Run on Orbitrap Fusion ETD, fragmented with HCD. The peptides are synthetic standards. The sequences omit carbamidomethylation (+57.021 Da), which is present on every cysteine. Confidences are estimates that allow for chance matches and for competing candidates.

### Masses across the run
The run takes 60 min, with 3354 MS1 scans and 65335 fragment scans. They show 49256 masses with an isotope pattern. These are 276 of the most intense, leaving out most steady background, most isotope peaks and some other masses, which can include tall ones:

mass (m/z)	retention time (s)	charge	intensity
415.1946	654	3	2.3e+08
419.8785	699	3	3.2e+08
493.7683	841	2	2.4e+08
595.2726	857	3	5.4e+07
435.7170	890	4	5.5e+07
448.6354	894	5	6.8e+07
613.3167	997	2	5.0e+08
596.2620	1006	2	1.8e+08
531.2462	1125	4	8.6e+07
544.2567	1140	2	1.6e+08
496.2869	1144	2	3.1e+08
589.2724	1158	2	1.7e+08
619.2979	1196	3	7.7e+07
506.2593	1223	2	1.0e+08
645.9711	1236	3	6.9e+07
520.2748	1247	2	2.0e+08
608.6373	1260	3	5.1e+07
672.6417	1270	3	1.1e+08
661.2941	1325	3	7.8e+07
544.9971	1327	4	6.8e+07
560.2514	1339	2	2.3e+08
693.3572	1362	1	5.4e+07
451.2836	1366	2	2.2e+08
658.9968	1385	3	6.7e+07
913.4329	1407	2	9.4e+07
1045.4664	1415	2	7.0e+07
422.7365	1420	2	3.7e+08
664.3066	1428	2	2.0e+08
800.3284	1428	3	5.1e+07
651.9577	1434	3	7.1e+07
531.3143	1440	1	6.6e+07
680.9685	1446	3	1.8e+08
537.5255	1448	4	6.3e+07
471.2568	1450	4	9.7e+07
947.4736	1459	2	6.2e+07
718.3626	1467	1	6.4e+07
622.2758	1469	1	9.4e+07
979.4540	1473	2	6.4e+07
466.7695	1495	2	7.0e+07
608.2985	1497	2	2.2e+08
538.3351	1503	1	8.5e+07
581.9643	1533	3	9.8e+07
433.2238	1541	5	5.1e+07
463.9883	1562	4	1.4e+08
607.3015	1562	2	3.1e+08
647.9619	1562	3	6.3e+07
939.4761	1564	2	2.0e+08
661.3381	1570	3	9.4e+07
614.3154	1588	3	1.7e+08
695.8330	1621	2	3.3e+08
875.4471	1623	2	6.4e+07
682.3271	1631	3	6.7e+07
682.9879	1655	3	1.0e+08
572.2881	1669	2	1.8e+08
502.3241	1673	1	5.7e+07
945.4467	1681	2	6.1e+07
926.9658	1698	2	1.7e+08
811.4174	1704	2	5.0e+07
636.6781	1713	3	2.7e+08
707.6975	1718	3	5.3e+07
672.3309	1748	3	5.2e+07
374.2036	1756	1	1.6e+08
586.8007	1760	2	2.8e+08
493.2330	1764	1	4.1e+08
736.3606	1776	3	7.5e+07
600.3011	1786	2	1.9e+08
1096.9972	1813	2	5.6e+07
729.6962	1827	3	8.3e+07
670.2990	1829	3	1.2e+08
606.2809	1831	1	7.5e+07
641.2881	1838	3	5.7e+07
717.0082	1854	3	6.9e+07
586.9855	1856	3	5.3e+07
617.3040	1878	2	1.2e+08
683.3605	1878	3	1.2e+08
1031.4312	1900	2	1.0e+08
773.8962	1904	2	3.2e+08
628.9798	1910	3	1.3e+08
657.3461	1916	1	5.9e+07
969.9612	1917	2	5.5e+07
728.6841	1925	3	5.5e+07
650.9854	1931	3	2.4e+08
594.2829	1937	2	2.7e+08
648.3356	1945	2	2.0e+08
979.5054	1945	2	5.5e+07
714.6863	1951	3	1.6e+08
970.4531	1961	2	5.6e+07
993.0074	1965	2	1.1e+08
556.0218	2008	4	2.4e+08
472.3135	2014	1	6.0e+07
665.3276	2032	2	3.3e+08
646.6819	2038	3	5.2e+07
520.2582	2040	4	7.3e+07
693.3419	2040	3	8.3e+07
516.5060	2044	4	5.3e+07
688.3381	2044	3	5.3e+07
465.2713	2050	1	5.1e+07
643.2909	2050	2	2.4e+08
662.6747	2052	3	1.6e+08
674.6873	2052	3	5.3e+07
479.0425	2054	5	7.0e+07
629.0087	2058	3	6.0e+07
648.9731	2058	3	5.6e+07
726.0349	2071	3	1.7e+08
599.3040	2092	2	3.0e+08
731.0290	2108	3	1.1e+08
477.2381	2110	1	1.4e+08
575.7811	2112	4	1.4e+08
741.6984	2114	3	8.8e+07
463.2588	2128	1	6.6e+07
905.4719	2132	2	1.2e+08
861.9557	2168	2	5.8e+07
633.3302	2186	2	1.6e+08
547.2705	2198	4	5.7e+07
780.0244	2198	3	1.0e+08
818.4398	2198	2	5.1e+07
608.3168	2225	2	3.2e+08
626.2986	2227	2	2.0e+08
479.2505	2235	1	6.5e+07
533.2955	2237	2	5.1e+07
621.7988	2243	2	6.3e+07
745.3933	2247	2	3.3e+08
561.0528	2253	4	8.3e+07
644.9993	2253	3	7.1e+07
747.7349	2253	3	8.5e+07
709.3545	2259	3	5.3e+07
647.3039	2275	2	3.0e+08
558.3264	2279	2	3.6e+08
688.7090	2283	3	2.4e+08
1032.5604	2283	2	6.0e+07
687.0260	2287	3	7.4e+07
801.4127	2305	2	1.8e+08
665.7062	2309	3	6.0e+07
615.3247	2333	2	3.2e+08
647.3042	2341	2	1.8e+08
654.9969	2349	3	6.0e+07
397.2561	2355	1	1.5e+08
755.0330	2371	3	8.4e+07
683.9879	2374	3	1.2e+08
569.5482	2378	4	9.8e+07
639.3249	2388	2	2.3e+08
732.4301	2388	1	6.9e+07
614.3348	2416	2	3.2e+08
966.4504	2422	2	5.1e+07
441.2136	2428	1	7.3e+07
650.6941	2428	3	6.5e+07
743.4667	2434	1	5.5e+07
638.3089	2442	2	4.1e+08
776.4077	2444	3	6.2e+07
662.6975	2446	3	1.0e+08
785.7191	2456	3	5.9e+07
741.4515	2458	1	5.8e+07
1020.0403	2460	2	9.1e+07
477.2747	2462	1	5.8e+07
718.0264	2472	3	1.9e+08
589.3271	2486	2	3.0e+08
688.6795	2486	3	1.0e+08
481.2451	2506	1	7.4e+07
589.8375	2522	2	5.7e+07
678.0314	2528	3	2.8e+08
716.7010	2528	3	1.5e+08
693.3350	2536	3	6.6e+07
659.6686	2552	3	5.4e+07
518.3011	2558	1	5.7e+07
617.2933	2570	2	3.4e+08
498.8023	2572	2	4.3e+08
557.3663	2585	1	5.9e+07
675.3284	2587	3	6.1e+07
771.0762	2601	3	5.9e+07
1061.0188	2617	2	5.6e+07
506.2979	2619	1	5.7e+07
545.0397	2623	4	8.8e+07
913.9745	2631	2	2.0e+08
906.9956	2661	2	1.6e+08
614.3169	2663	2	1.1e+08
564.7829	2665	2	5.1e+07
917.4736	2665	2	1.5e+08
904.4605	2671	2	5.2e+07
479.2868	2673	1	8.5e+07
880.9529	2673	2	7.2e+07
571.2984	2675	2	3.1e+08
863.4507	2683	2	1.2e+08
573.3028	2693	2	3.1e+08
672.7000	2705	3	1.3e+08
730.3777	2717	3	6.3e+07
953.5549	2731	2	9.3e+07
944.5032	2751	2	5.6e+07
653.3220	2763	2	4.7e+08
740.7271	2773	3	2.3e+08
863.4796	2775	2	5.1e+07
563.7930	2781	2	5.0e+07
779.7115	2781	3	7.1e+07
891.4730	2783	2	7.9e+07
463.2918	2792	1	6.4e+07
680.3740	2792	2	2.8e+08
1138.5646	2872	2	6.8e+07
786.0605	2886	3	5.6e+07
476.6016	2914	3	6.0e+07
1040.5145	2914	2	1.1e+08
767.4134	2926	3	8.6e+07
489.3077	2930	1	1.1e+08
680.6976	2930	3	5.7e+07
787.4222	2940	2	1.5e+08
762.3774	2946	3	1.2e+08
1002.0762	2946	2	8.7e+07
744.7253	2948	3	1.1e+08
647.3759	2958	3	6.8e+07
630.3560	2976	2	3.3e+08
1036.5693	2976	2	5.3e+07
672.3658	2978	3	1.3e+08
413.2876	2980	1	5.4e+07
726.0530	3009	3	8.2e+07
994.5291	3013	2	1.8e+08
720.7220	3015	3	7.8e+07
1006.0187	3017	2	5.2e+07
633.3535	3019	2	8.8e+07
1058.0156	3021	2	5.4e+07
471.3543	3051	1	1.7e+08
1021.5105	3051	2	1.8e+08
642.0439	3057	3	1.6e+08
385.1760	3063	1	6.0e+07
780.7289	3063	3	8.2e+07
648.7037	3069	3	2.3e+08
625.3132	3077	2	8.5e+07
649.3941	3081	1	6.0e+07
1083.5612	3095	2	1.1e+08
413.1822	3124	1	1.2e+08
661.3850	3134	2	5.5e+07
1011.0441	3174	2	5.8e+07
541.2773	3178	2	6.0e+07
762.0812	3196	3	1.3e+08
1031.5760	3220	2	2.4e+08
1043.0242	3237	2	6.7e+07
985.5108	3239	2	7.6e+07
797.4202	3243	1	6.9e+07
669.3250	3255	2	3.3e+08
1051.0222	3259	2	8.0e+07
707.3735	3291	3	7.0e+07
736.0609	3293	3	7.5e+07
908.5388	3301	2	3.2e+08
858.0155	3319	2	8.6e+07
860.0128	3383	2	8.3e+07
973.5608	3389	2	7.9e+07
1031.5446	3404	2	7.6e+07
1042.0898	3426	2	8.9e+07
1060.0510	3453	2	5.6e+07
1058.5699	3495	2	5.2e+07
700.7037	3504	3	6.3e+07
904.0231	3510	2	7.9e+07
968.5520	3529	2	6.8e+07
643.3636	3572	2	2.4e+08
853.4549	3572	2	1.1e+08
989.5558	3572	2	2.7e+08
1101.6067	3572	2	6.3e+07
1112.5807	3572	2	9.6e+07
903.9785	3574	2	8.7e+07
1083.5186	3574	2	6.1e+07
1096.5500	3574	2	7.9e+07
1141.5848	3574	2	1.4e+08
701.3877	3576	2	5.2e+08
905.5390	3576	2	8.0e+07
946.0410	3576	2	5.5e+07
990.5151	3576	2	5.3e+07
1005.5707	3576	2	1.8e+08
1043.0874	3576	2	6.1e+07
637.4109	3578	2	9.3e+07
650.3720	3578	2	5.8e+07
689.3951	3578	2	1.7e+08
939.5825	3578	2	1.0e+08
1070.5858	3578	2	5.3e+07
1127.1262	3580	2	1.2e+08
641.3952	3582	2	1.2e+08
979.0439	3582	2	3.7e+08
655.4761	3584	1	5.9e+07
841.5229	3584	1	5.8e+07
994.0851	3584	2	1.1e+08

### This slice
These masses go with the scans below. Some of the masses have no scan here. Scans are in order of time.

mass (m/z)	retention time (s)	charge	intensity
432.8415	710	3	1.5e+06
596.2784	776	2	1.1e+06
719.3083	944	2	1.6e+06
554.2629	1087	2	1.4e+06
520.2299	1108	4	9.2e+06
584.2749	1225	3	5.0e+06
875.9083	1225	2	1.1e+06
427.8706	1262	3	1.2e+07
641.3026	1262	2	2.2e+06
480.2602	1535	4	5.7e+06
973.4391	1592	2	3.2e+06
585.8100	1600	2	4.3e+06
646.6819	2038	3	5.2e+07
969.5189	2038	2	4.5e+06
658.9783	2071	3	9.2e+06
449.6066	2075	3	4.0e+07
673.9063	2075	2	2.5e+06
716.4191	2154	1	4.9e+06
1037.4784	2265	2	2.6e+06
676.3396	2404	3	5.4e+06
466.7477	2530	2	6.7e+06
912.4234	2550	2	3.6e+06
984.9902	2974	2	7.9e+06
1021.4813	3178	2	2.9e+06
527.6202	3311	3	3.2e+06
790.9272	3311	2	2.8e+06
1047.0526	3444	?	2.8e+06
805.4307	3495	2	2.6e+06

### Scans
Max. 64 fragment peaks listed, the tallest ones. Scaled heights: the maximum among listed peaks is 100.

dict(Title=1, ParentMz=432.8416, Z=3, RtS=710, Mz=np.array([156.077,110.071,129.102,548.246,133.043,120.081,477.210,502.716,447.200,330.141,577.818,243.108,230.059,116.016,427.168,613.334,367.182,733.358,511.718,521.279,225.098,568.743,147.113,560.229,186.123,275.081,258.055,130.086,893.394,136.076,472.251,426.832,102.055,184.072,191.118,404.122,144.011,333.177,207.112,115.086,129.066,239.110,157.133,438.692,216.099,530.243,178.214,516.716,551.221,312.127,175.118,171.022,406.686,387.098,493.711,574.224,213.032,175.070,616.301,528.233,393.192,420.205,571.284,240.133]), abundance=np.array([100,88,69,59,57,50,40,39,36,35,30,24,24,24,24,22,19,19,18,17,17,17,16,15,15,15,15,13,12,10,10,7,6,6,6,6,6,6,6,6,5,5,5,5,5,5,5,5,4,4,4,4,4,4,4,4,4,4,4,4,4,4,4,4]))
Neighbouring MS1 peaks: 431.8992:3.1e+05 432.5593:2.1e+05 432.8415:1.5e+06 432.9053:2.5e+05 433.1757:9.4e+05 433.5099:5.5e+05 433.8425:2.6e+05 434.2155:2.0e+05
Peak annotations: Imm-E (102.055) | Imm-H (110.071) | Imm-F (120.081) | a1+ (133.043) | int. GK (186.123) | y2-H2O+ (225.098) | y4++ (239.110) | y2+ (243.108) | b2-NH3+ (258.055) | b2+ (275.081) | y3-H2O+ (312.127) | y3+ (330.141) | y7++ (367.182) | b3-NH3+ (387.098) | b3+ (404.122) | parent-H2O+++ (426.832) | parent-NH3+++ (427.168) | y8-NH3++ (438.692) | y8++ (447.200) | y4+ (477.210) | y9-H2O++ (502.716) | y9++ (511.718) | y5+ (548.246) | y10-NH3++ (560.229) | y10++ (568.743) | y7+ (733.358) | y8+ (893.394)
Suggested sequence: CNECGKAFSHS
Assignment confidence: 0.55
Also possible: CNECGKAFSSH, 0.35
Different peptides fit this precursor.

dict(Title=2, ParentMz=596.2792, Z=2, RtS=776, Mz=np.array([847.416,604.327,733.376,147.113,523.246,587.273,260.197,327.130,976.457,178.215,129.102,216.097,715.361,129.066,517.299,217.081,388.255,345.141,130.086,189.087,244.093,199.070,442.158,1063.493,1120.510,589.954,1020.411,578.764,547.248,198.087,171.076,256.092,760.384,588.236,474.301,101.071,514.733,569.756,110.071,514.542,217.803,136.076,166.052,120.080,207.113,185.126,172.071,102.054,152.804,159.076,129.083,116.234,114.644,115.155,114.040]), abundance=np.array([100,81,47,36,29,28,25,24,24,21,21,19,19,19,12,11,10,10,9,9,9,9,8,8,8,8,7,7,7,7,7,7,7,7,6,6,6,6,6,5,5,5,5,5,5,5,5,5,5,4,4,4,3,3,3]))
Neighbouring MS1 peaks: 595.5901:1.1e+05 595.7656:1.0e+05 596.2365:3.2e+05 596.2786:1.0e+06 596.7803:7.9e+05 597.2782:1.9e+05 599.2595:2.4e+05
Peak annotations: a2+ (101.071) | Imm-E (102.054) | b2+ (129.066) | y1-H2O+ (129.102) | y1-NH3+ (130.086) | y1+ (147.113) | int. SE-CO (189.087) | b3-H2O+ (198.087) | int. SE-H2O (199.070) | b3+ (216.097) | int. SE (217.081) | int. EN (244.093) | y2+ (260.197) | b4-H2O+ (327.130) | b4+ (345.141) | y3+ (388.255) | b5-NH3+ (442.158) | y4+ (517.299) | y9-H2O++ (523.246) | parent-H2O++ (587.273) | y5+ (604.327) | y6-H2O+ (715.361) | y6+ (733.376) | y7+ (847.416) | y8+ (976.457) | y9+ (1063.493) | y10+ (1120.510)
Suggested sequence: AGSENESEQLK
Assignment confidence: 0.99
Also possible: nothing close

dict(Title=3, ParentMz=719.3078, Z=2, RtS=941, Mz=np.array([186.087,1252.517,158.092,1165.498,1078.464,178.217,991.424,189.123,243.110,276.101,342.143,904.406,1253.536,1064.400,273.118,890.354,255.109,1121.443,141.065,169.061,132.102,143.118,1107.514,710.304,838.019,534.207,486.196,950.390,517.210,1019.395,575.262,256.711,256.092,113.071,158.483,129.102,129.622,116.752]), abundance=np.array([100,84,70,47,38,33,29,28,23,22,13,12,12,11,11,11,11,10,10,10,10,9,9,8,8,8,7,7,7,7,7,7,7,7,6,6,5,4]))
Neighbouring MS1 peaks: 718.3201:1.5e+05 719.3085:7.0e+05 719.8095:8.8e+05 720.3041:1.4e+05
Peak annotations: y1+ (132.102) | a2+ (158.092) | b2-NH3+ (169.061) | b2+ (186.087) | y2+ (189.123) | b3-H2O+ (255.109) | b3-NH3+ (256.092) | b3+ (273.118) | b4-H2O+ (342.143) | b6+ (534.207) | y6-H2O+ (575.262) | parent-H2O++ (710.304) | y9+ (904.406) | y10+ (991.424) | b11+ (1019.395) | y11+ (1078.464) | y12+ (1165.498) | y13+ (1252.517) | y13+ isotope (1253.536)
Suggested sequence: NASSSSSSHSSTEGL
Assignment confidence: 0.99
Also possible: nothing close

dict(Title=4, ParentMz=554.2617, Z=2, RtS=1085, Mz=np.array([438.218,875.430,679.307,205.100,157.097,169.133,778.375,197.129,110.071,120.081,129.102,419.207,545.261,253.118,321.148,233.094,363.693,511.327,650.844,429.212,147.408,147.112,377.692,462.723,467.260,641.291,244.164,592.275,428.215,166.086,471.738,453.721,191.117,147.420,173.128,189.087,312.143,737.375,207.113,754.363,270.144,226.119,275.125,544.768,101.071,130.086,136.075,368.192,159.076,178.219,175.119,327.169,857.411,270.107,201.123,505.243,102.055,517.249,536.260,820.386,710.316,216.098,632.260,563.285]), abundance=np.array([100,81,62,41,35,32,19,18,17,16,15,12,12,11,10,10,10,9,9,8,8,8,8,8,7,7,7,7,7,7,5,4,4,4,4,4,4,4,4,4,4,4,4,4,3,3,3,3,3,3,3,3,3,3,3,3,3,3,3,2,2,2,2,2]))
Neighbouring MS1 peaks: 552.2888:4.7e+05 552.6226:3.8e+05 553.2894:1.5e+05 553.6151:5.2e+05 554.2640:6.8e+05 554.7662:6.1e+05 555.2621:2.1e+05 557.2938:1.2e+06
Peak annotations: y1-H2O+ (129.102) | y1-NH3+ (130.086) | y1+ (147.112) | int. PV-CO (169.133) | int. PV (197.129) | a2+ (205.100) | b2+ (233.094) | y2+ (244.164) | b4+ (429.212) | y8++ (438.218) | y4+ (505.243) | parent-H2O++ (545.261) | y5+ (592.275) | int. PVSSCT (632.260) | y6+ (679.307) | y7+ (778.375) | y8-H2O+ (857.411) | y8+ (875.430)
Suggested sequence: TMPVSSCTPK
Assignment confidence: 0.99
Also possible: nothing close

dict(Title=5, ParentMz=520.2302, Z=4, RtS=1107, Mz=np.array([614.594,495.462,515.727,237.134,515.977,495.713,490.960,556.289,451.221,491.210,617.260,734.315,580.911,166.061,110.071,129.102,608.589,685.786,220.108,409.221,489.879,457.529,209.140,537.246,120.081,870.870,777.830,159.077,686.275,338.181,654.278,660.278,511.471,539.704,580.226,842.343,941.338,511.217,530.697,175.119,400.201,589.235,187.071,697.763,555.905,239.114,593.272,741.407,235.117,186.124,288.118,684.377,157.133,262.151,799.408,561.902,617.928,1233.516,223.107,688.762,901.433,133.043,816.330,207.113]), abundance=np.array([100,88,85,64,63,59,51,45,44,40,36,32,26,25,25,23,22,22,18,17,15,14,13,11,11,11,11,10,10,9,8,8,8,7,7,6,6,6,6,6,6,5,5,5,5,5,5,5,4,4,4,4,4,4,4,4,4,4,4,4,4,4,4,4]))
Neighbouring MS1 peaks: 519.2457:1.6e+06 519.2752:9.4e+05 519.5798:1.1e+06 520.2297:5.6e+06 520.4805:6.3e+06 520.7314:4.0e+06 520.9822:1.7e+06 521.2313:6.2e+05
Peak annotations: Imm-H (110.071) | Imm-F (120.081) | Imm-C(cam) (133.043) | y1+ (175.119) | b2+ (239.114) | y2+ (262.151) | int. TGE (288.118) | y3+ (409.221) | y7++ (451.221) | parent-H2O++++ (515.727) | parent-NH3++++ (515.977) | y9++ (537.246) | y4+ (556.289) | b11-H2O++ (580.226) | b11++ (589.235) | y10++ (617.260) | y5+ (684.377) | b13-H2O++ (688.762) | b13++ (697.763) | y6+ (741.407) | y7+ (901.433) | y10+ (1233.516)
Suggested sequence: HTGESPHVCGDCGKFFSR
Assignment confidence: 0.99
Also possible: nothing close

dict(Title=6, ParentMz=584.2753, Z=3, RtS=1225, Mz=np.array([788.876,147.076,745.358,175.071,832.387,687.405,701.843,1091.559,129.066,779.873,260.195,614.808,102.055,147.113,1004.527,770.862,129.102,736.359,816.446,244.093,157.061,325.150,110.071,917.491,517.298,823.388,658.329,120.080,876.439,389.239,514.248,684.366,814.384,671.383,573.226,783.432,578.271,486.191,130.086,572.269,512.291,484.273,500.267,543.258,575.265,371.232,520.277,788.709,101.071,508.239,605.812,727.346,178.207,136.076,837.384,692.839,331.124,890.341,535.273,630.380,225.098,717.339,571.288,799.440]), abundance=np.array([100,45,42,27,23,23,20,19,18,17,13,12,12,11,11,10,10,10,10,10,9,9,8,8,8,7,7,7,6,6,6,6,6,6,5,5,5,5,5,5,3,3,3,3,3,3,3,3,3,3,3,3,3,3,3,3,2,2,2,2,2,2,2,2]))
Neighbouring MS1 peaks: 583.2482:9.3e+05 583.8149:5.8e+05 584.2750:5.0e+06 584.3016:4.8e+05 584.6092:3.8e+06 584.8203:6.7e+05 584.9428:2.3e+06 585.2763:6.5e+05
Peak annotations: Imm-Q (101.071) | Imm-E (102.055) | Imm-H (110.071) | y1-H2O+ (129.102) | y1-NH3+ (130.086) | a2+ (147.076) | y1+ (147.113) | b2-H2O+ (157.061) | b2+ (175.071) | int. SH (225.098) | b3-H2O+ (244.093) | y2+ (260.195) | b4-H2O+ (331.124) | y3-H2O+ (371.232) | y3+ (389.239) | int. LQEL (484.273) | y4-NH3+ (500.267) | y4+ (517.298) | parent-H2O+++ (578.271) | y11-H2O++ (605.812) | y11++ (614.808) | y5+ (630.380) | y12++ (658.329) | y6+ (687.405) | y13-H2O++ (692.839) | y13++ (701.843) | y14-H2O++ (736.359) | y14++ (745.358) | y15-H2O++ (779.873) | y15++ (788.876) | y7+ (816.446) | y16-H2O++ (823.388) | y16++ (832.387) | y8+ (917.491) | y9+ (1004.527) | y10+ (1091.559)
Suggested sequence: SSSSSSHSSTEGLQELK
Assignment confidence: 0.99
Also possible: nothing close

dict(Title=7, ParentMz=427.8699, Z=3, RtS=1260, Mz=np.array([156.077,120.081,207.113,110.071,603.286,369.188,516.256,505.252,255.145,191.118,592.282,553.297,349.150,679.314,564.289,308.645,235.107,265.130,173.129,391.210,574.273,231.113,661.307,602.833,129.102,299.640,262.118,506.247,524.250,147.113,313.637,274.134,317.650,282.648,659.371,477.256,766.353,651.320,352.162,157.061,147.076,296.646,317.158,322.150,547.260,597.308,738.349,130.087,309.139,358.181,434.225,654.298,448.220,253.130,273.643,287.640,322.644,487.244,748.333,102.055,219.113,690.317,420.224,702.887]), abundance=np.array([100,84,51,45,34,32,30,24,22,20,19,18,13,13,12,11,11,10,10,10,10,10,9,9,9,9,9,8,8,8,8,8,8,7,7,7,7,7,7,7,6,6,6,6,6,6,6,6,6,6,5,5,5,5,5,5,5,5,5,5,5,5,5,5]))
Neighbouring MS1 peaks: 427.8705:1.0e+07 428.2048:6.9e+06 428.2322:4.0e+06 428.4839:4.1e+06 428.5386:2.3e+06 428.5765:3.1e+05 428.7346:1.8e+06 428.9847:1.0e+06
Peak annotations: Imm-H (110.071) | Imm-F (120.081) | y1+ (156.077) | a2+ (207.113) | b2+ (235.107) | b4++ (253.130) | y2+ (255.145) | int. FN (262.118) | b5-H2O++ (287.640) | b5++ (296.646) | int. SFN (349.150) | y3-NH3+ (352.162) | int. RNS (358.181) | y3+ (369.188) | b3+ (391.210) | int. SFNV (448.220) | a4+ (477.256) | b4-H2O+ (487.244) | b4+ (505.252) | b4+ isotope (506.247) | y4+ (516.256) | y9++ (524.250) | a5+ (564.289) | b5-H2O+ (574.273) | b5+ (592.282) | y5+ (603.286) | a6+ (651.320) | b6-H2O+ (661.307) | b6+ (679.314) | y6+ (690.317) | a7+ (738.349) | b7-H2O+ (748.333) | b7+ (766.353)
Suggested sequence: SFRNSSSFNVH
Assignment confidence: 0.99
Also possible: nothing close

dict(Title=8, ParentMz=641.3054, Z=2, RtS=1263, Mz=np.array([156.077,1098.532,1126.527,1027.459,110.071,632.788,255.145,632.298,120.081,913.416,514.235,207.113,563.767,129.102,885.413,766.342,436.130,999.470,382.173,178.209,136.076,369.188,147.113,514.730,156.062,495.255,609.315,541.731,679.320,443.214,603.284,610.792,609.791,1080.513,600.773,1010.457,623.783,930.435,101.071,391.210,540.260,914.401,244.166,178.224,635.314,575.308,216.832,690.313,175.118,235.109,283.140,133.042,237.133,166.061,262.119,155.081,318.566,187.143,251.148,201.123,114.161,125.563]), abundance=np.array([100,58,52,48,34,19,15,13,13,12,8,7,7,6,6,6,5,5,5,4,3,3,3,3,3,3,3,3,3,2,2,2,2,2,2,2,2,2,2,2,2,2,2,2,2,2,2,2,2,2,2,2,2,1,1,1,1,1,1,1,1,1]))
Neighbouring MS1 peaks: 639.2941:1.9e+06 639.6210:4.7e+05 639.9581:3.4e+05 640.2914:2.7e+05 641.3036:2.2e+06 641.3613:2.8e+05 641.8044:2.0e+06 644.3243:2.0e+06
The same neutral mass as scan 7, in a different charge state and at about the same time. Recurring here: scan 7's b3+, b6+, b7+, y1+, y2+, y3+, y5+ and y6+.
Peak annotations: Imm-H (110.071) | Imm-F (120.081) | y1+ (156.077) | a2+ (207.113) | b2+ (235.109) | y2-H2O+ (237.133) | y2+ (255.145) | int. FN (262.119) | y3+ (369.188) | b3+ (391.210) | b9++ (514.235) | b9++ isotope (514.730) | b10++ (563.767) | y5+ (603.284) | parent-H2O++ (632.298) | parent-NH3++ (632.788) | b6+ (679.320) | y6+ (690.313) | b7+ (766.342) | a8+ (885.413) | b8+ (913.416) | a9+ (999.470) | b9+ (1027.459) | a10+ (1098.532) | b10+ (1126.527)
Suggested sequence: SFRNSSSFNVH
Assignment confidence: 0.99
Also possible: nothing close

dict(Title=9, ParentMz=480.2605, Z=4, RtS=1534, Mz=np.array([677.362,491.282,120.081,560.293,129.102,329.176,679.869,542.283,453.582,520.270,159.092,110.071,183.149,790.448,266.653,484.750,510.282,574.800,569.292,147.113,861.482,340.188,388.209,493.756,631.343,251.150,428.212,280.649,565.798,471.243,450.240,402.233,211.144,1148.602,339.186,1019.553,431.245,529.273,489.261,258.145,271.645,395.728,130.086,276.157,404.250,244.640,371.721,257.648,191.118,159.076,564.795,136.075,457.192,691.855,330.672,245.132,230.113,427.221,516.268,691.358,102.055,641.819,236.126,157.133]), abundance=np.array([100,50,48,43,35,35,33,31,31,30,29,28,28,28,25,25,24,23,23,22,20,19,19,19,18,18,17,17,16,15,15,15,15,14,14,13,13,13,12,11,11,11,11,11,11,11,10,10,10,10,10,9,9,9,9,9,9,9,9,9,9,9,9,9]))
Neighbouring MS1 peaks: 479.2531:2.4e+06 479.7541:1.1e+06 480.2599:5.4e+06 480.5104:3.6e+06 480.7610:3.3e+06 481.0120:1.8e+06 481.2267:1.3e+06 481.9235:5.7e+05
Peak annotations: Imm-E (102.055) | Imm-H (110.071) | y1-H2O+ (129.102) | y1-NH3+ (130.086) | y1+ (147.113) | int. SA (159.076) | Imm-W (159.092) | int. PL-CO (183.149) | int. PL (211.144) | int. SAA (230.113) | b4-H2O++ (236.126) | b4++ (245.132) | int. HI (251.150) | y2-H2O+ (258.145) | b5-H2O++ (271.645) | y2+ (276.157) | b5++ (280.649) | b6++ (329.176) | y5-NH3++ (330.672) | y5++ (339.186) | int. PLE (340.188) | y6++ (395.728) | y3+ (404.250) | int. PLES (427.221) | y7++ (431.245) | b8++ (450.240) | y12+++ (453.582) | b4-H2O+ (471.243) | b9-H2O++ (484.750) | b4+ (489.261) | y4+ (491.282) | b9++ (493.756) | y9++ (510.282) | b10-H2O++ (520.270) | b10++ (529.273) | b5-H2O+ (542.283) | b5+ (560.293) | b11++ (564.795) | y10-H2O++ (565.798) | int. PLESAA (569.292) | y10++ (574.800) | y11++ (631.343) | y5+ (677.362) | y12++ (679.869) | y6+ (790.448) | y7+ (861.482) | y9+ (1019.553) | y10+ (1148.602)
Suggested sequence: HTHIAPLESAAIWSKEK
Assignment confidence: 0.99
Also possible: nothing close

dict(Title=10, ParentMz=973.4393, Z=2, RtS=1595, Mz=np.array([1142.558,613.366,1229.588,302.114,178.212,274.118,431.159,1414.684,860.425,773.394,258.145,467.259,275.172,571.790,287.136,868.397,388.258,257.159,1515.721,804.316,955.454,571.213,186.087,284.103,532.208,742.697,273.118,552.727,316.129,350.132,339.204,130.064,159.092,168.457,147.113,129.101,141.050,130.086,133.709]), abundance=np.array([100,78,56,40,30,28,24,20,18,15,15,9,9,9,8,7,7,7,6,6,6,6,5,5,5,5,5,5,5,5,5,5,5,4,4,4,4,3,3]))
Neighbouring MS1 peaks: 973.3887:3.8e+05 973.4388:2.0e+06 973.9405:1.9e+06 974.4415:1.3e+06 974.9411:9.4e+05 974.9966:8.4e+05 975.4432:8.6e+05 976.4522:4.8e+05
Peak annotations: y1-H2O+ (129.101) | y1-NH3+ (130.086) | y1+ (147.113) | Imm-W (159.092) | int. GQ (186.087) | y2-H2O+ (257.159) | y2-NH3+ (258.145) | int. GQS (273.118) | y2+ (275.172) | int. TGQ (287.136) | b2+ (316.129) | int. PQI (339.204) | y3+ (388.258) | b3+ (431.159) | int. PQIQ (467.259) | b4+ (532.208) | b5-H2O+ (571.213) | y10++ (571.790) | y5+ (613.366) | y6+ (773.394) | b7+ (804.316) | y7+ (860.425) | y10+ (1142.558) | y11+ (1229.588) | y13+ (1414.684) | y14+ (1515.721)
Suggested sequence: WEDTGQSPANSCPQIQK
Assignment confidence: 0.99
Also possible: nothing close

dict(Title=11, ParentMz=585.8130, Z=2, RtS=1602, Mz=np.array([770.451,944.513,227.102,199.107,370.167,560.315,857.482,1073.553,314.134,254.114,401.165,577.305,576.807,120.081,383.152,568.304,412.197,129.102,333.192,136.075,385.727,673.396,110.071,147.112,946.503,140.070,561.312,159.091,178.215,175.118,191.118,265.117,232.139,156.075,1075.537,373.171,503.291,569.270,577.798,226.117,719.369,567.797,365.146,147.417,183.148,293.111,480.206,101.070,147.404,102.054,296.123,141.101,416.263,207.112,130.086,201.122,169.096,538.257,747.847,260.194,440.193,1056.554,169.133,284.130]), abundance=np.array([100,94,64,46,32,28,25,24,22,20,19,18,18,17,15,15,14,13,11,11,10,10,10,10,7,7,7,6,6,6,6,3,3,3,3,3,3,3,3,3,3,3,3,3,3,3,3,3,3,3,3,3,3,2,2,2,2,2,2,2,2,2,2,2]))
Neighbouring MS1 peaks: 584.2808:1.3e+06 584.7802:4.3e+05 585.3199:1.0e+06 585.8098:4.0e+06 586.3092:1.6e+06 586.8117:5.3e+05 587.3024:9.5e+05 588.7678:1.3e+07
Peak annotations: Imm-E (102.054) | y1+ (175.118) | a2+ (199.107) | b2+ (227.102) | y2+ (232.139) | b3-H2O+ (296.123) | b3+ (314.134) | a4+ (373.171) | b4-H2O+ (383.152) | y8++ (385.727) | b4+ (401.165) | y4+ (416.263) | b5-H2O+ (480.206) | y5+ (503.291) | y6+ (560.315) | y6+ isotope (561.312) | parent-H2O++ (576.807) | parent-H2O++ isotope (577.305) | parent-H2O++ 2nd isotope (577.798) | y7+ (673.396) | y8+ (770.451) | y9+ (857.482) | y10+ (944.513) | y11+ (1073.553)
Suggested sequence: PESSPIGSAIGR
Assignment confidence: 0.90
Also possible: nothing close

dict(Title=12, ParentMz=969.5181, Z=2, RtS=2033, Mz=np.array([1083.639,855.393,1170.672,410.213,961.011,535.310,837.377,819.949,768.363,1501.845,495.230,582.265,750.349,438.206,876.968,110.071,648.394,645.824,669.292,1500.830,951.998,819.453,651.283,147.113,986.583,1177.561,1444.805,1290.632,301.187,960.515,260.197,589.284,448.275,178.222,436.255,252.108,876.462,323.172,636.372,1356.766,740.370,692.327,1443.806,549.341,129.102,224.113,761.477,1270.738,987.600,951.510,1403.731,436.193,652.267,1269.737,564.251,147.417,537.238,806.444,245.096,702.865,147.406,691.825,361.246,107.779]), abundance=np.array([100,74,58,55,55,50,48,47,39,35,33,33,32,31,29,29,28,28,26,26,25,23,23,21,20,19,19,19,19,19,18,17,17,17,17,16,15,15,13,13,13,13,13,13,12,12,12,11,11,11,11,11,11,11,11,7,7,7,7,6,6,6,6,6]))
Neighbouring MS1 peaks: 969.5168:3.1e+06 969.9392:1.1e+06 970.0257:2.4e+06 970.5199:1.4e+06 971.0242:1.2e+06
Peak annotations: Imm-H (110.071) | y1-H2O+ (129.102) | y1+ (147.113) | int. NH-CO (224.113) | int. NH (252.108) | y2+ (260.197) | int. PPQ (323.172) | y3+ (361.246) | a4+ (410.213) | int. PPQI (436.255) | b4+ (438.206) | y4+ (448.275) | b5+ (495.230) | y5+ (535.310) | int. PPQII (549.341) | b6-H2O+ (564.251) | b6+ (582.265) | b12++ (589.284) | int. PPQIIS (636.372) | b13++ (645.824) | y6+ (648.394) | b7-H2O+ (651.283) | b7-NH3+ (652.267) | b7+ (669.292) | a8+ (740.370) | b8-H2O+ (750.349) | y7+ (761.477) | b8+ (768.363) | y16++ (819.453) | b9-H2O+ (837.377) | b9+ (855.393) | y17++ (876.462) | y17++ isotope (876.968) | parent-H2O++ (960.515) | parent-NH3++ (961.011) | y9+ (986.583) | y9+ isotope (987.600) | y10+ (1083.639) | y11+ (1170.672) | b12+ (1177.561) | y12+ (1269.737) | y12+ isotope (1270.738) | b13+ (1290.632) | y13+ (1356.766) | b14+ (1403.731) | y14+ (1443.806) | y14+ isotope (1444.805) | y15+ (1500.830) | y15+ isotope (1501.845)
Suggested sequence: SVNHGSSVSPPQIISSTIK
Assignment confidence: 0.99
Also possible: nothing close

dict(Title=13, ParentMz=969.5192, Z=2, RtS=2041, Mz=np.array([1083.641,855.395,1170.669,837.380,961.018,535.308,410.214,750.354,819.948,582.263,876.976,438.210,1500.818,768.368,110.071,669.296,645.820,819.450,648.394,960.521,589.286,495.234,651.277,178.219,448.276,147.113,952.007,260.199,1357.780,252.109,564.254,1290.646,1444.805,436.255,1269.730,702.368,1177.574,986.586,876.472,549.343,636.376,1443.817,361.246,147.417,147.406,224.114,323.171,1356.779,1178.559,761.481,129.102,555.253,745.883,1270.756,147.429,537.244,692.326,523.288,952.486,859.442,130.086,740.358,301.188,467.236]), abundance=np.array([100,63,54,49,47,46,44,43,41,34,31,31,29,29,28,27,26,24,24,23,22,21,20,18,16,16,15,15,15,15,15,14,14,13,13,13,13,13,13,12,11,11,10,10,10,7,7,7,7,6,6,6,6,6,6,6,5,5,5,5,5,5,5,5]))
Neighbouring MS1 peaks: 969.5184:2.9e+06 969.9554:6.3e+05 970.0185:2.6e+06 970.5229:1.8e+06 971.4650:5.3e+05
The same precursor as scan 12 and at about the same time. Shared peaks include scan 12's y10+, y11+, y12+, y13+, y14+, y15+, y16++ and y17++.
Peak annotations: Imm-H (110.071) | y1-H2O+ (129.102) | y1-NH3+ (130.086) | y1+ (147.113) | int. NH-CO (224.114) | int. NH (252.109) | y2+ (260.199) | int. PPQ (323.171) | y3+ (361.246) | a4+ (410.214) | int. PPQI (436.255) | b4+ (438.210) | y4+ (448.276) | a5+ (467.236) | b5+ (495.234) | y5+ (535.308) | int. PPQII (549.343) | b6-H2O+ (564.254) | b6+ (582.263) | b12++ (589.286) | int. PPQIIS (636.376) | b13++ (645.820) | y6+ (648.394) | b7-H2O+ (651.277) | b7+ (669.296) | b14++ (702.368) | b15++ (745.883) | b8-H2O+ (750.354) | y7+ (761.481) | b8+ (768.368) | y16++ (819.450) | y16++ isotope (819.948) | b9-H2O+ (837.380) | b9+ (855.395) | y17++ (876.472) | parent-H2O++ (960.521) | parent-NH3++ (961.018) | y9+ (986.586) | y10+ (1083.641) | y11+ (1170.669) | b12+ (1177.574) | b12+ isotope (1178.559) | y12+ (1269.730) | b13+ (1290.646) | y13+ (1356.779) | y14+ (1443.817) | y14+ isotope (1444.805) | y15+ (1500.818)
Suggested sequence: SVNHGSSVSPPQIISSTIK
Assignment confidence: 0.99
Also possible: nothing close

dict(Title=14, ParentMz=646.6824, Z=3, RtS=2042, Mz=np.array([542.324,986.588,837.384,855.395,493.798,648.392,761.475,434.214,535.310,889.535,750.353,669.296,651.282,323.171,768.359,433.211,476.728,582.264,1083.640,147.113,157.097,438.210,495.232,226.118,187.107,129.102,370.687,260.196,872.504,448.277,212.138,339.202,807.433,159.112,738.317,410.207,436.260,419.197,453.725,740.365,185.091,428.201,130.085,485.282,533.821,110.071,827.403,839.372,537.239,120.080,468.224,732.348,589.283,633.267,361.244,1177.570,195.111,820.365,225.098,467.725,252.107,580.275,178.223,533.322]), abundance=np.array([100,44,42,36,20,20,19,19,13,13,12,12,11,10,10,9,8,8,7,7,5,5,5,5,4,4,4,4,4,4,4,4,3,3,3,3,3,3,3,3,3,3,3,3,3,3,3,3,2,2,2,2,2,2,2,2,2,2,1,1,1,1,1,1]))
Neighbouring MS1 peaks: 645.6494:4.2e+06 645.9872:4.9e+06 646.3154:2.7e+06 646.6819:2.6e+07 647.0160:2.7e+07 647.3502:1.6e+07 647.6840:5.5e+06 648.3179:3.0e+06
The same neutral mass as scan 13, in a different charge state and at about the same time. Recurring here: that scan's y2+, y3+, y4+, y5+, y6+, y7+, y9+ and y10+.
Peak annotations: Imm-H (110.071) | y1-H2O+ (129.102) | y1-NH3+ (130.085) | y1+ (147.113) | int. SP-CO (157.097) | a2+ (159.112) | int. SP (185.091) | b2+ (187.107) | int. PP (195.111) | int. PQ (226.118) | int. NH (252.107) | y2+ (260.196) | int. PPQ (323.171) | int. PQI (339.202) | y3+ (361.244) | int. SPPQ (410.207) | b9-H2O++ (419.197) | b9++ (428.201) | int. PPQI (436.260) | b4+ (438.210) | y4+ (448.277) | b10-H2O++ (467.725) | b10-H2O++ isotope (468.224) | b10++ (476.728) | y9-NH3++ (485.282) | y9++ (493.798) | b5+ (495.232) | y10-H2O++ (533.322) | y5+ (535.310) | y10++ (542.324) | b12-H2O++ (580.275) | b6+ (582.264) | b12++ (589.283) | y6+ (648.392) | b7-H2O+ (651.282) | b7+ (669.296) | a8+ (740.365) | b8-H2O+ (750.353) | y7+ (761.475) | b8+ (768.359) | a9+ (827.403) | b9-H2O+ (837.384) | b9+ (855.395) | y8-NH3+ (872.504) | y8+ (889.535) | y9+ (986.588) | y10+ (1083.640) | b12+ (1177.570)
Suggested sequence: SVNHGSSVSPPQIISSTIK
Assignment confidence: 0.99
Also possible: nothing close

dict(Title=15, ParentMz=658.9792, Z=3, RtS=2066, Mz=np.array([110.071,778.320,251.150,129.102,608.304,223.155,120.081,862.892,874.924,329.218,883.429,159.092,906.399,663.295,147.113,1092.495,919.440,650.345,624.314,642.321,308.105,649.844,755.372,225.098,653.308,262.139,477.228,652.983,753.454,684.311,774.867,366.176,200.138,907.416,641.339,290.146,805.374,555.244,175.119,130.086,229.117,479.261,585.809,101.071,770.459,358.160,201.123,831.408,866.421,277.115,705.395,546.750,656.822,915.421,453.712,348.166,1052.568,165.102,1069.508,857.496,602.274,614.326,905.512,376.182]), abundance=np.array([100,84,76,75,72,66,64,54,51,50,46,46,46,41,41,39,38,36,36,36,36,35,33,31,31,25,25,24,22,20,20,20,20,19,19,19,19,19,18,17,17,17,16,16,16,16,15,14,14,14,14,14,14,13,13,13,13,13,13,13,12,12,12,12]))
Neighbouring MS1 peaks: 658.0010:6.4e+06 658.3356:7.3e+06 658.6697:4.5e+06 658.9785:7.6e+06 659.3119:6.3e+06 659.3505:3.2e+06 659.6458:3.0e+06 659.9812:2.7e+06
Peak annotations: Imm-Q (101.071) | Imm-H (110.071) | Imm-F (120.081) | y1-H2O+ (129.102) | y1-NH3+ (130.086) | y1+ (147.113) | Imm-W (159.092) | int. DL-CO (201.123) | a2+ (223.155) | int. DL (229.117) | b2+ (251.150) | y2+ (262.139) | int. EF (277.115) | b3-H2O+ (348.166) | int. DLE (358.160) | b3+ (366.176) | y3+ (376.182) | y8++ (453.712) | y4+ (477.228) | b4+ (479.261) | y9++ (546.750) | y10-NH3++ (602.274) | b5+ (608.304) | parent-NH3+++ (653.308) | b10++ (656.822) | y6+ (663.295) | y11++ (684.311) | b6+ (755.372) | y7+ (778.320) | y13++ (805.374) | y14++ (862.892) | b7+ (883.429) | b8+ (1069.508) | y9+ (1092.495)
Suggested sequence: LHDLEFQWKDGETNDK
Assignment confidence: 0.99
Also possible: nothing close

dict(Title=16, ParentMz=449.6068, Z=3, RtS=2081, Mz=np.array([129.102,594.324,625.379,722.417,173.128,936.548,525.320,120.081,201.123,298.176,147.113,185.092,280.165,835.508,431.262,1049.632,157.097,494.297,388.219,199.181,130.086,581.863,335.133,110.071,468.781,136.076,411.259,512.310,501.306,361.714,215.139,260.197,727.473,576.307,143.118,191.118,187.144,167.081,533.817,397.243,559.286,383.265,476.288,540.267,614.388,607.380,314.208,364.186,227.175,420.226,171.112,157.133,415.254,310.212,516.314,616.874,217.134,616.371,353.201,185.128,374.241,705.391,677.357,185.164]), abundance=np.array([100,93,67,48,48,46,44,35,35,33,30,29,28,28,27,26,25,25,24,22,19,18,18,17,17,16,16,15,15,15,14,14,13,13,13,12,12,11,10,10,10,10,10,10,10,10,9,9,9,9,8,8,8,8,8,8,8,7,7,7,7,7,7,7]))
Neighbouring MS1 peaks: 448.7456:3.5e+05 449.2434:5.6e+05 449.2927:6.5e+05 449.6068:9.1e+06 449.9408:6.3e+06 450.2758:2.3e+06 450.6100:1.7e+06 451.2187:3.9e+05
Peak annotations: y1-H2O+ (129.102) | y1-NH3+ (130.086) | Imm-Y (136.076) | y1+ (147.113) | a2+ (157.097) | b2-H2O+ (167.081) | int. SI-CO (173.128) | b2+ (185.092) | int. IT-CO (187.144) | int. II-CO (199.181) | int. SI (201.123) | int. IT (215.139) | int. II (227.175) | y2+ (260.197) | b3-H2O+ (280.165) | b3+ (298.176) | int. SII (314.208) | int. YGN (335.133) | y6-NH3++ (353.201) | y6++ (361.714) | y3+ (374.241) | a4+ (383.265) | b4+ (411.259) | int. SIIT (415.254) | y4+ (431.262) | y8++ (468.781) | b5-H2O+ (494.297) | b5+ (512.310) | y9-H2O++ (516.314) | y9++ (525.320) | y10++ (581.863) | y5+ (594.324) | b6-H2O+ (607.380) | y11-H2O++ (616.371) | y11-NH3++ (616.874) | y6-NH3+ (705.391) | y6+ (722.417) | y7+ (835.508) | y8+ (936.548) | y9+ (1049.632)
Suggested sequence: PSIITLKYGNLK
Assignment confidence: 0.99
Also possible: nothing close

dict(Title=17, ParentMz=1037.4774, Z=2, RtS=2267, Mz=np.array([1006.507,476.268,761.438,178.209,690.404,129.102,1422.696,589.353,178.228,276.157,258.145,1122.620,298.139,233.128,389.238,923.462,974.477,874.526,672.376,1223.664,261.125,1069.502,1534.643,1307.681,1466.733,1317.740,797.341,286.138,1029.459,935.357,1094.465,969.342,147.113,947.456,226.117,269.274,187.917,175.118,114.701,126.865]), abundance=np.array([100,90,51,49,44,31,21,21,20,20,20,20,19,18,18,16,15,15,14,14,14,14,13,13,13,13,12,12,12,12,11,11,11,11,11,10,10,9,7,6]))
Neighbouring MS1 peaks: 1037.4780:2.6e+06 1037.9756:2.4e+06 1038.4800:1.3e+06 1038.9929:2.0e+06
Peak annotations: y1-H2O+ (129.102) | y1+ (147.113) | int. M[Oxidation]I-CO (233.128) | y2-H2O+ (258.145) | int. M[Oxidation]I (261.125) | y2+ (276.157) | b3-H2O+ (298.139) | y3+ (389.238) | y4+ (476.268) | y5+ (589.353) | y6-H2O+ (672.376) | y6+ (690.404) | y7+ (761.438) | y8+ (874.526) | y10+ (1122.620) | y11+ (1223.664) | y13-CH4SO+ (1466.733)
Suggested sequence: DSLGGNCM[Oxidation]TTM[Oxidation]IATLSLEK
Assignment confidence: 0.99
Also possible: nothing close

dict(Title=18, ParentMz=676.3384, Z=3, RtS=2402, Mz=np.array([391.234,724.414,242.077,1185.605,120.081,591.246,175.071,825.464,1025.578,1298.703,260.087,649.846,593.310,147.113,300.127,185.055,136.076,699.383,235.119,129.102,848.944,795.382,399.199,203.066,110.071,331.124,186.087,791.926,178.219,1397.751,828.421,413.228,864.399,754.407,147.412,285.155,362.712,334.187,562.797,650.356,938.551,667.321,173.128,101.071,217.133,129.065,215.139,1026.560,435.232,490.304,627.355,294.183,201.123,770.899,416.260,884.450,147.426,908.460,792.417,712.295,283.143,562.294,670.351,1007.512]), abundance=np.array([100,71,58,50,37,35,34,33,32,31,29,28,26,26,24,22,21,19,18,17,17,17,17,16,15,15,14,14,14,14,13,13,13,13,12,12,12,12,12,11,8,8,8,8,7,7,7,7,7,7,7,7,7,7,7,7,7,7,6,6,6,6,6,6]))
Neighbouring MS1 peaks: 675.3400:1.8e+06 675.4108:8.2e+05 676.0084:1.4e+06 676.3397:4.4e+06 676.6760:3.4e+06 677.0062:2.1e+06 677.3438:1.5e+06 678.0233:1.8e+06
Peak annotations: Imm-Q (101.071) | Imm-H (110.071) | Imm-F (120.081) | int. GA (129.065) | y1-H2O+ (129.102) | y1+ (147.113) | int. SL-CO (173.128) | a2+ (175.071) | b2-H2O+ (185.055) | int. AN (186.087) | int. SL (201.123) | b2+ (203.066) | int. LT (215.139) | int. PH (235.119) | b3-H2O+ (242.077) | b3+ (260.087) | int. GQV (285.155) | y2+ (294.183) | int. NGQ (300.127) | b4+ (331.124) | int. PHV (334.187) | y6++ (362.712) | y3+ (391.234) | int. NGQV (399.199) | y7++ (413.228) | int. TPHV (435.232) | y4+ (490.304) | y10++ (593.310) | y5+ (627.355) | y11++ (649.846) | y11++ isotope (650.356) | y12++ (699.383) | b8-NH3+ (712.295) | y6+ (724.414) | y13-H2O++ (754.407) | y14++ (791.926) | y14++ isotope (792.417) | y7+ (825.464) | y15++ (848.944) | y16++ (884.450) | y8+ (938.551) | y9+ (1025.578) | y10+ (1185.605) | y11+ (1298.703) | y12+ (1397.751)
Suggested sequence: DSGANGQVICSLTPHVPFK
Assignment confidence: 0.99
Also possible: nothing close

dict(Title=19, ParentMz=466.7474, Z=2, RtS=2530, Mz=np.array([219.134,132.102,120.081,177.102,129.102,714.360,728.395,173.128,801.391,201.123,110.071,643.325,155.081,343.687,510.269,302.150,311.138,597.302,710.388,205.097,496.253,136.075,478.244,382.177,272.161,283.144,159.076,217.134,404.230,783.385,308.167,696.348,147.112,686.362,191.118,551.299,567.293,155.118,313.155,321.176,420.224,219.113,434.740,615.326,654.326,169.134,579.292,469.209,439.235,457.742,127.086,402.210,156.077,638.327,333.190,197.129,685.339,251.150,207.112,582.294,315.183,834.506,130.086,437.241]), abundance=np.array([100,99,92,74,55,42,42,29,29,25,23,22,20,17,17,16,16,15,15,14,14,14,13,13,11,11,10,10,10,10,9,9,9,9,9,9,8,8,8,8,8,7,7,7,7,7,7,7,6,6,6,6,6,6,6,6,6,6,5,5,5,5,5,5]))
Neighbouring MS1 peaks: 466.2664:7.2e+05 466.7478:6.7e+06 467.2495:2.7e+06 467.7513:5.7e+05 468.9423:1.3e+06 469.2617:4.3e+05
Peak annotations: Imm-F (120.081) | y1+ (132.102) | Imm-Y (136.075) | int. AS (159.076) | a2+ (177.102) | int. FA-CO (191.118) | y2-H2O+ (201.123) | b2+ (205.097) | int. FA (219.113) | y2+ (219.134) | y3-H2O+ (272.161) | int. YF-CO (283.144) | int. YF (311.138) | b5-H2O++ (313.155) | b3-H2O+ (315.183) | b3+ (333.190) | int. YFA (382.177) | y4+ (437.241) | int. FKY (439.235) | parent-H2O++ (457.742) | int. YFAS (469.209) | b4-H2O+ (478.244) | b4+ (496.253) | int. KYFA (510.269) | y5-H2O+ (582.294) | a5+ (615.326) | b5+ (643.325) | a6+ (686.362) | b6-H2O+ (696.348) | y6-H2O+ (710.388) | b6+ (714.360) | y6+ (728.395) | b7-H2O+ (783.385) | b7+ (801.391)
Suggested sequence: GFKYFASL
Assignment confidence: 0.99
Also possible: nothing close

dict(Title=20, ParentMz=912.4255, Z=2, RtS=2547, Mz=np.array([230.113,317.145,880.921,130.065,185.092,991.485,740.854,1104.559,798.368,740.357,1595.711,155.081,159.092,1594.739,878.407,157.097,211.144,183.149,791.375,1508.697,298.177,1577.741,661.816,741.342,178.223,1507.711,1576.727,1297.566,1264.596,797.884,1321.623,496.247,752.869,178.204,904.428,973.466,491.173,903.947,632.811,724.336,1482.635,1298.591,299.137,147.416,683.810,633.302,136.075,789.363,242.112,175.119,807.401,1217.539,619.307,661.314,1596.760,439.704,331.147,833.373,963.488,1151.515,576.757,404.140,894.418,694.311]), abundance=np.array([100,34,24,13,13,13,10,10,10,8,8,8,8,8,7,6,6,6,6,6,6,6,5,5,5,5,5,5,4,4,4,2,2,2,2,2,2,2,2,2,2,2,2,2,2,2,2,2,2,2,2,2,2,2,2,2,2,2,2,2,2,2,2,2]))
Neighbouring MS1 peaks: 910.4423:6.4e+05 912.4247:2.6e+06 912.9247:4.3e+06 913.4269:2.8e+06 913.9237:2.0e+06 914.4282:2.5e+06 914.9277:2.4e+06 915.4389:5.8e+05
Peak annotations: int. PG (155.081) | int. PS-CO (157.097) | Imm-W (159.092) | a2+ (183.149) | int. PS (185.092) | b2+ (211.144) | y3+ (230.113) | int. SPG (242.112) | b3+ (298.177) | y4-H2O+ (299.137) | y4+ (317.145) | int. LCG (331.147) | int. CGW (404.140) | b9++ (439.704) | int. CGWS (491.173) | b10++ (496.247) | y11-H2O++ (576.757) | b12++ (632.811) | b12++ isotope (633.302) | b13++ (661.314) | b8+ (791.375) | b15++ (797.884) | y8+ (833.373) | b9+ (878.407) | a10+ (963.488) | b10-H2O+ (973.466) | b10+ (991.485) | b11+ (1104.559) | b12+ (1264.596) | b13+ (1321.623) | b14+ (1507.711) | b14+ isotope (1508.697) | b15-H2O+ (1576.727) | b15-H2O+ isotope (1577.741) | b15+ (1594.739) | y16-H2O+ (1595.711)
Suggested sequence: LPSPDSGHSLLCGWSPGG
Assignment confidence: 0.99
Also possible: nothing close

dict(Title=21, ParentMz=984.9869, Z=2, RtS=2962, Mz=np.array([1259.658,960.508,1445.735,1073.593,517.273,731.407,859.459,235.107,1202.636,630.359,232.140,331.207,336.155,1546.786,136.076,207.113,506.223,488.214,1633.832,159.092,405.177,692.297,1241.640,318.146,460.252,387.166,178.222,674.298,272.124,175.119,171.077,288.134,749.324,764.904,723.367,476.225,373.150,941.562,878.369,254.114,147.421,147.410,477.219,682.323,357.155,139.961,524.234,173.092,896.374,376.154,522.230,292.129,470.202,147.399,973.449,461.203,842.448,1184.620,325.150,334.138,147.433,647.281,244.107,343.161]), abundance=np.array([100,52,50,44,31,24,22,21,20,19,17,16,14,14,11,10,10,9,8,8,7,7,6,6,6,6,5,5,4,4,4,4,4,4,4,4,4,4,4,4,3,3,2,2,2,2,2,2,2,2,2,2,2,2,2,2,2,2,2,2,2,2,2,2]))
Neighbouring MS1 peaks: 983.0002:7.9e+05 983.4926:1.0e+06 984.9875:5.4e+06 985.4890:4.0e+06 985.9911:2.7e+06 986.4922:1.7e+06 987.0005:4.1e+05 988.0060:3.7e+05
Peak annotations: Imm-Y (136.076) | Imm-W (159.092) | int. AT (173.092) | y1+ (175.119) | a2+ (207.113) | y2+ (232.140) | b2+ (235.107) | int. WG (244.107) | int. TW (288.134) | b3-H2O+ (318.146) | y3+ (331.207) | b3+ (336.155) | int. GEVG (343.161) | int. WGE (373.150) | b4-H2O+ (405.177) | y4+ (460.252) | b5-H2O+ (506.223) | y5+ (517.273) | b5+ (524.234) | y6+ (630.359) | b6-H2O+ (692.297) | y13++ (723.367) | y7+ (731.407) | b7-H2O+ (749.324) | y8+ (859.459) | b8-H2O+ (878.369) | b8+ (896.374) | y9+ (960.508) | y10+ (1073.593) | y11-H2O+ (1184.620) | y11+ (1202.636) | y12-H2O+ (1241.640) | y12+ (1259.658) | y13+ (1445.735) | y14+ (1546.786)
Suggested sequence: YATSTWGELTQTLGEVGR
Assignment confidence: 0.99
Also possible: nothing close

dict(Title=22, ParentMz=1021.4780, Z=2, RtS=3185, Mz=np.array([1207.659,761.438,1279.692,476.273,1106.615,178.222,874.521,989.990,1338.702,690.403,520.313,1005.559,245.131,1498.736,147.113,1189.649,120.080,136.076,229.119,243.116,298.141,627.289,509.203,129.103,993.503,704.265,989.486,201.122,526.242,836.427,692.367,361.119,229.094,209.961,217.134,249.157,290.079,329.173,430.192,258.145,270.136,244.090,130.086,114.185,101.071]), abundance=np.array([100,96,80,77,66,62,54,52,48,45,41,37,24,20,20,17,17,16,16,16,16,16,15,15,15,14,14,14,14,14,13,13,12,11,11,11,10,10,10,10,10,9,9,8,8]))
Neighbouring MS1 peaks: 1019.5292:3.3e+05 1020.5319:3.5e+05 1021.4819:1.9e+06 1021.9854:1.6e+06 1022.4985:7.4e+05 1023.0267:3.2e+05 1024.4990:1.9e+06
Relative to scan 17, this peptide measures about 32.00 Da lighter. Shared peaks include that scan's y1+, y4+, y6+, y7+ and y8+.
Peak annotations: y1-H2O+ (129.103) | y1-NH3+ (130.086) | y1+ (147.113) | int. SL (201.122) | int. MI-CO (217.134) | int. GGN (229.094) | int. MI (245.131) | y2-H2O+ (258.145) | b3-H2O+ (298.141) | b5+ (430.192) | y4+ (476.273) | y6+ (690.403) | b7+ (704.265) | y7+ (761.438) | y8+ (874.521) | y9+ (1005.559) | y10+ (1106.615) | y11-H2O+ (1189.649) | y11+ (1207.659) | y12+ (1338.702) | y13+ (1498.736)
Suggested sequence: DSLGGNCMTTMIATLSLEK
Assignment confidence: 0.90
Also possible: nothing close

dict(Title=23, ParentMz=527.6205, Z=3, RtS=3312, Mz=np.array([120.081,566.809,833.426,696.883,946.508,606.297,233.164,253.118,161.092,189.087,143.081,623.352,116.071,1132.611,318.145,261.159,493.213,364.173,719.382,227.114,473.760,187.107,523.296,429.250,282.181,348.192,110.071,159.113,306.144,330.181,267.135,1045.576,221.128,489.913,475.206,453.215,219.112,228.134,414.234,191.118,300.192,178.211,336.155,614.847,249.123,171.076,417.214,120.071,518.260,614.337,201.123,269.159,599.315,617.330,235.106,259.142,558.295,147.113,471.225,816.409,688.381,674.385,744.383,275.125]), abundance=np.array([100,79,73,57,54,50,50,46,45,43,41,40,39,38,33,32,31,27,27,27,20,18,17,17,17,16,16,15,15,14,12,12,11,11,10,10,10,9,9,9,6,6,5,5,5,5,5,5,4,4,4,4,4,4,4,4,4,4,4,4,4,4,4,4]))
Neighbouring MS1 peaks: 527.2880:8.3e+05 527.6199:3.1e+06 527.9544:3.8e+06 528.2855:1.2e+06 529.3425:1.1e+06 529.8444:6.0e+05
Peak annotations: Imm-H (110.071) | Imm-F (120.081) | int. SV-CO (159.113) | a2+ (161.092) | b2-H2O+ (171.076) | int. SV (187.107) | b2+ (189.087) | int. LS (201.123) | int. TF-CO (221.128) | y2+ (227.114) | int. IN (228.134) | int. FL-CO (233.164) | int. TF (249.123) | int. FL (261.159) | int. HH (275.125) | int. LSV-H2O (282.181) | int. LSV (300.192) | b3-H2O+ (318.145) | int. FLS-H2O (330.181) | b3+ (336.155) | int. FLS (348.192) | y3+ (364.173) | int. SVIN (414.234) | y7++ (417.214) | y8++ (473.760) | y4-H2O+ (475.206) | y4+ (493.213) | b5-H2O+ (518.260) | y9++ (523.296) | y10-NH3++ (558.295) | y10++ (566.809) | y5+ (606.297) | b6-H2O+ (617.330) | y11++ (623.352) | y12++ (696.883) | y6+ (719.382) | y7+ (833.426) | y8+ (946.508) | y9+ (1045.576) | y10+ (1132.611)
Suggested sequence: STFLSVINLLEHHA
Assignment confidence: 0.99
Also possible: nothing close

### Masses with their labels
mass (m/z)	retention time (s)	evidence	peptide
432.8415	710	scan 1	CNECGKAFSHS (uncertain)
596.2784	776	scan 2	AGSENESEQLK
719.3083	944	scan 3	NASSSSSSHSSTEGL
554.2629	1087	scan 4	TMPVSSCTPK
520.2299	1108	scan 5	HTGESPHVCGDCGKFFSR
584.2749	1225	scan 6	SSSSSSHSSTEGLQELK
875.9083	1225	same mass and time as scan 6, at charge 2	SSSSSSHSSTEGLQELK
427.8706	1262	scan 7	SFRNSSSFNVH
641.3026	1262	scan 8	SFRNSSSFNVH
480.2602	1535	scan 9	HTHIAPLESAAIWSKEK
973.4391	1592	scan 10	WEDTGQSPANSCPQIQK
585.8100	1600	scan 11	PESSPIGSAIGR
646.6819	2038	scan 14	SVNHGSSVSPPQIISSTIK
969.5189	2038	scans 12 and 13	SVNHGSSVSPPQIISSTIK
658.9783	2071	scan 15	LHDLEFQWKDGETNDK
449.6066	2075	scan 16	PSIITLKYGNLK
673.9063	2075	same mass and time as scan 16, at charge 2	PSIITLKYGNLK
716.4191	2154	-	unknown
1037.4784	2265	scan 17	DSLGGNCM[Oxidation]TTM[Oxidation]IATLSLEK
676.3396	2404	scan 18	DSGANGQVICSLTPHVPFK
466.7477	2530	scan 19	GFKYFASL
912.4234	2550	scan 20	LPSPDSGHSLLCGWSPGG
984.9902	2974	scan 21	YATSTWGELTQTLGEVGR
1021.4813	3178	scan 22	DSLGGNCMTTMIATLSLEK
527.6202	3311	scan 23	STFLSVINLLEHHA
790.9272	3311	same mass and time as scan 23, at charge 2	STFLSVINLLEHHA
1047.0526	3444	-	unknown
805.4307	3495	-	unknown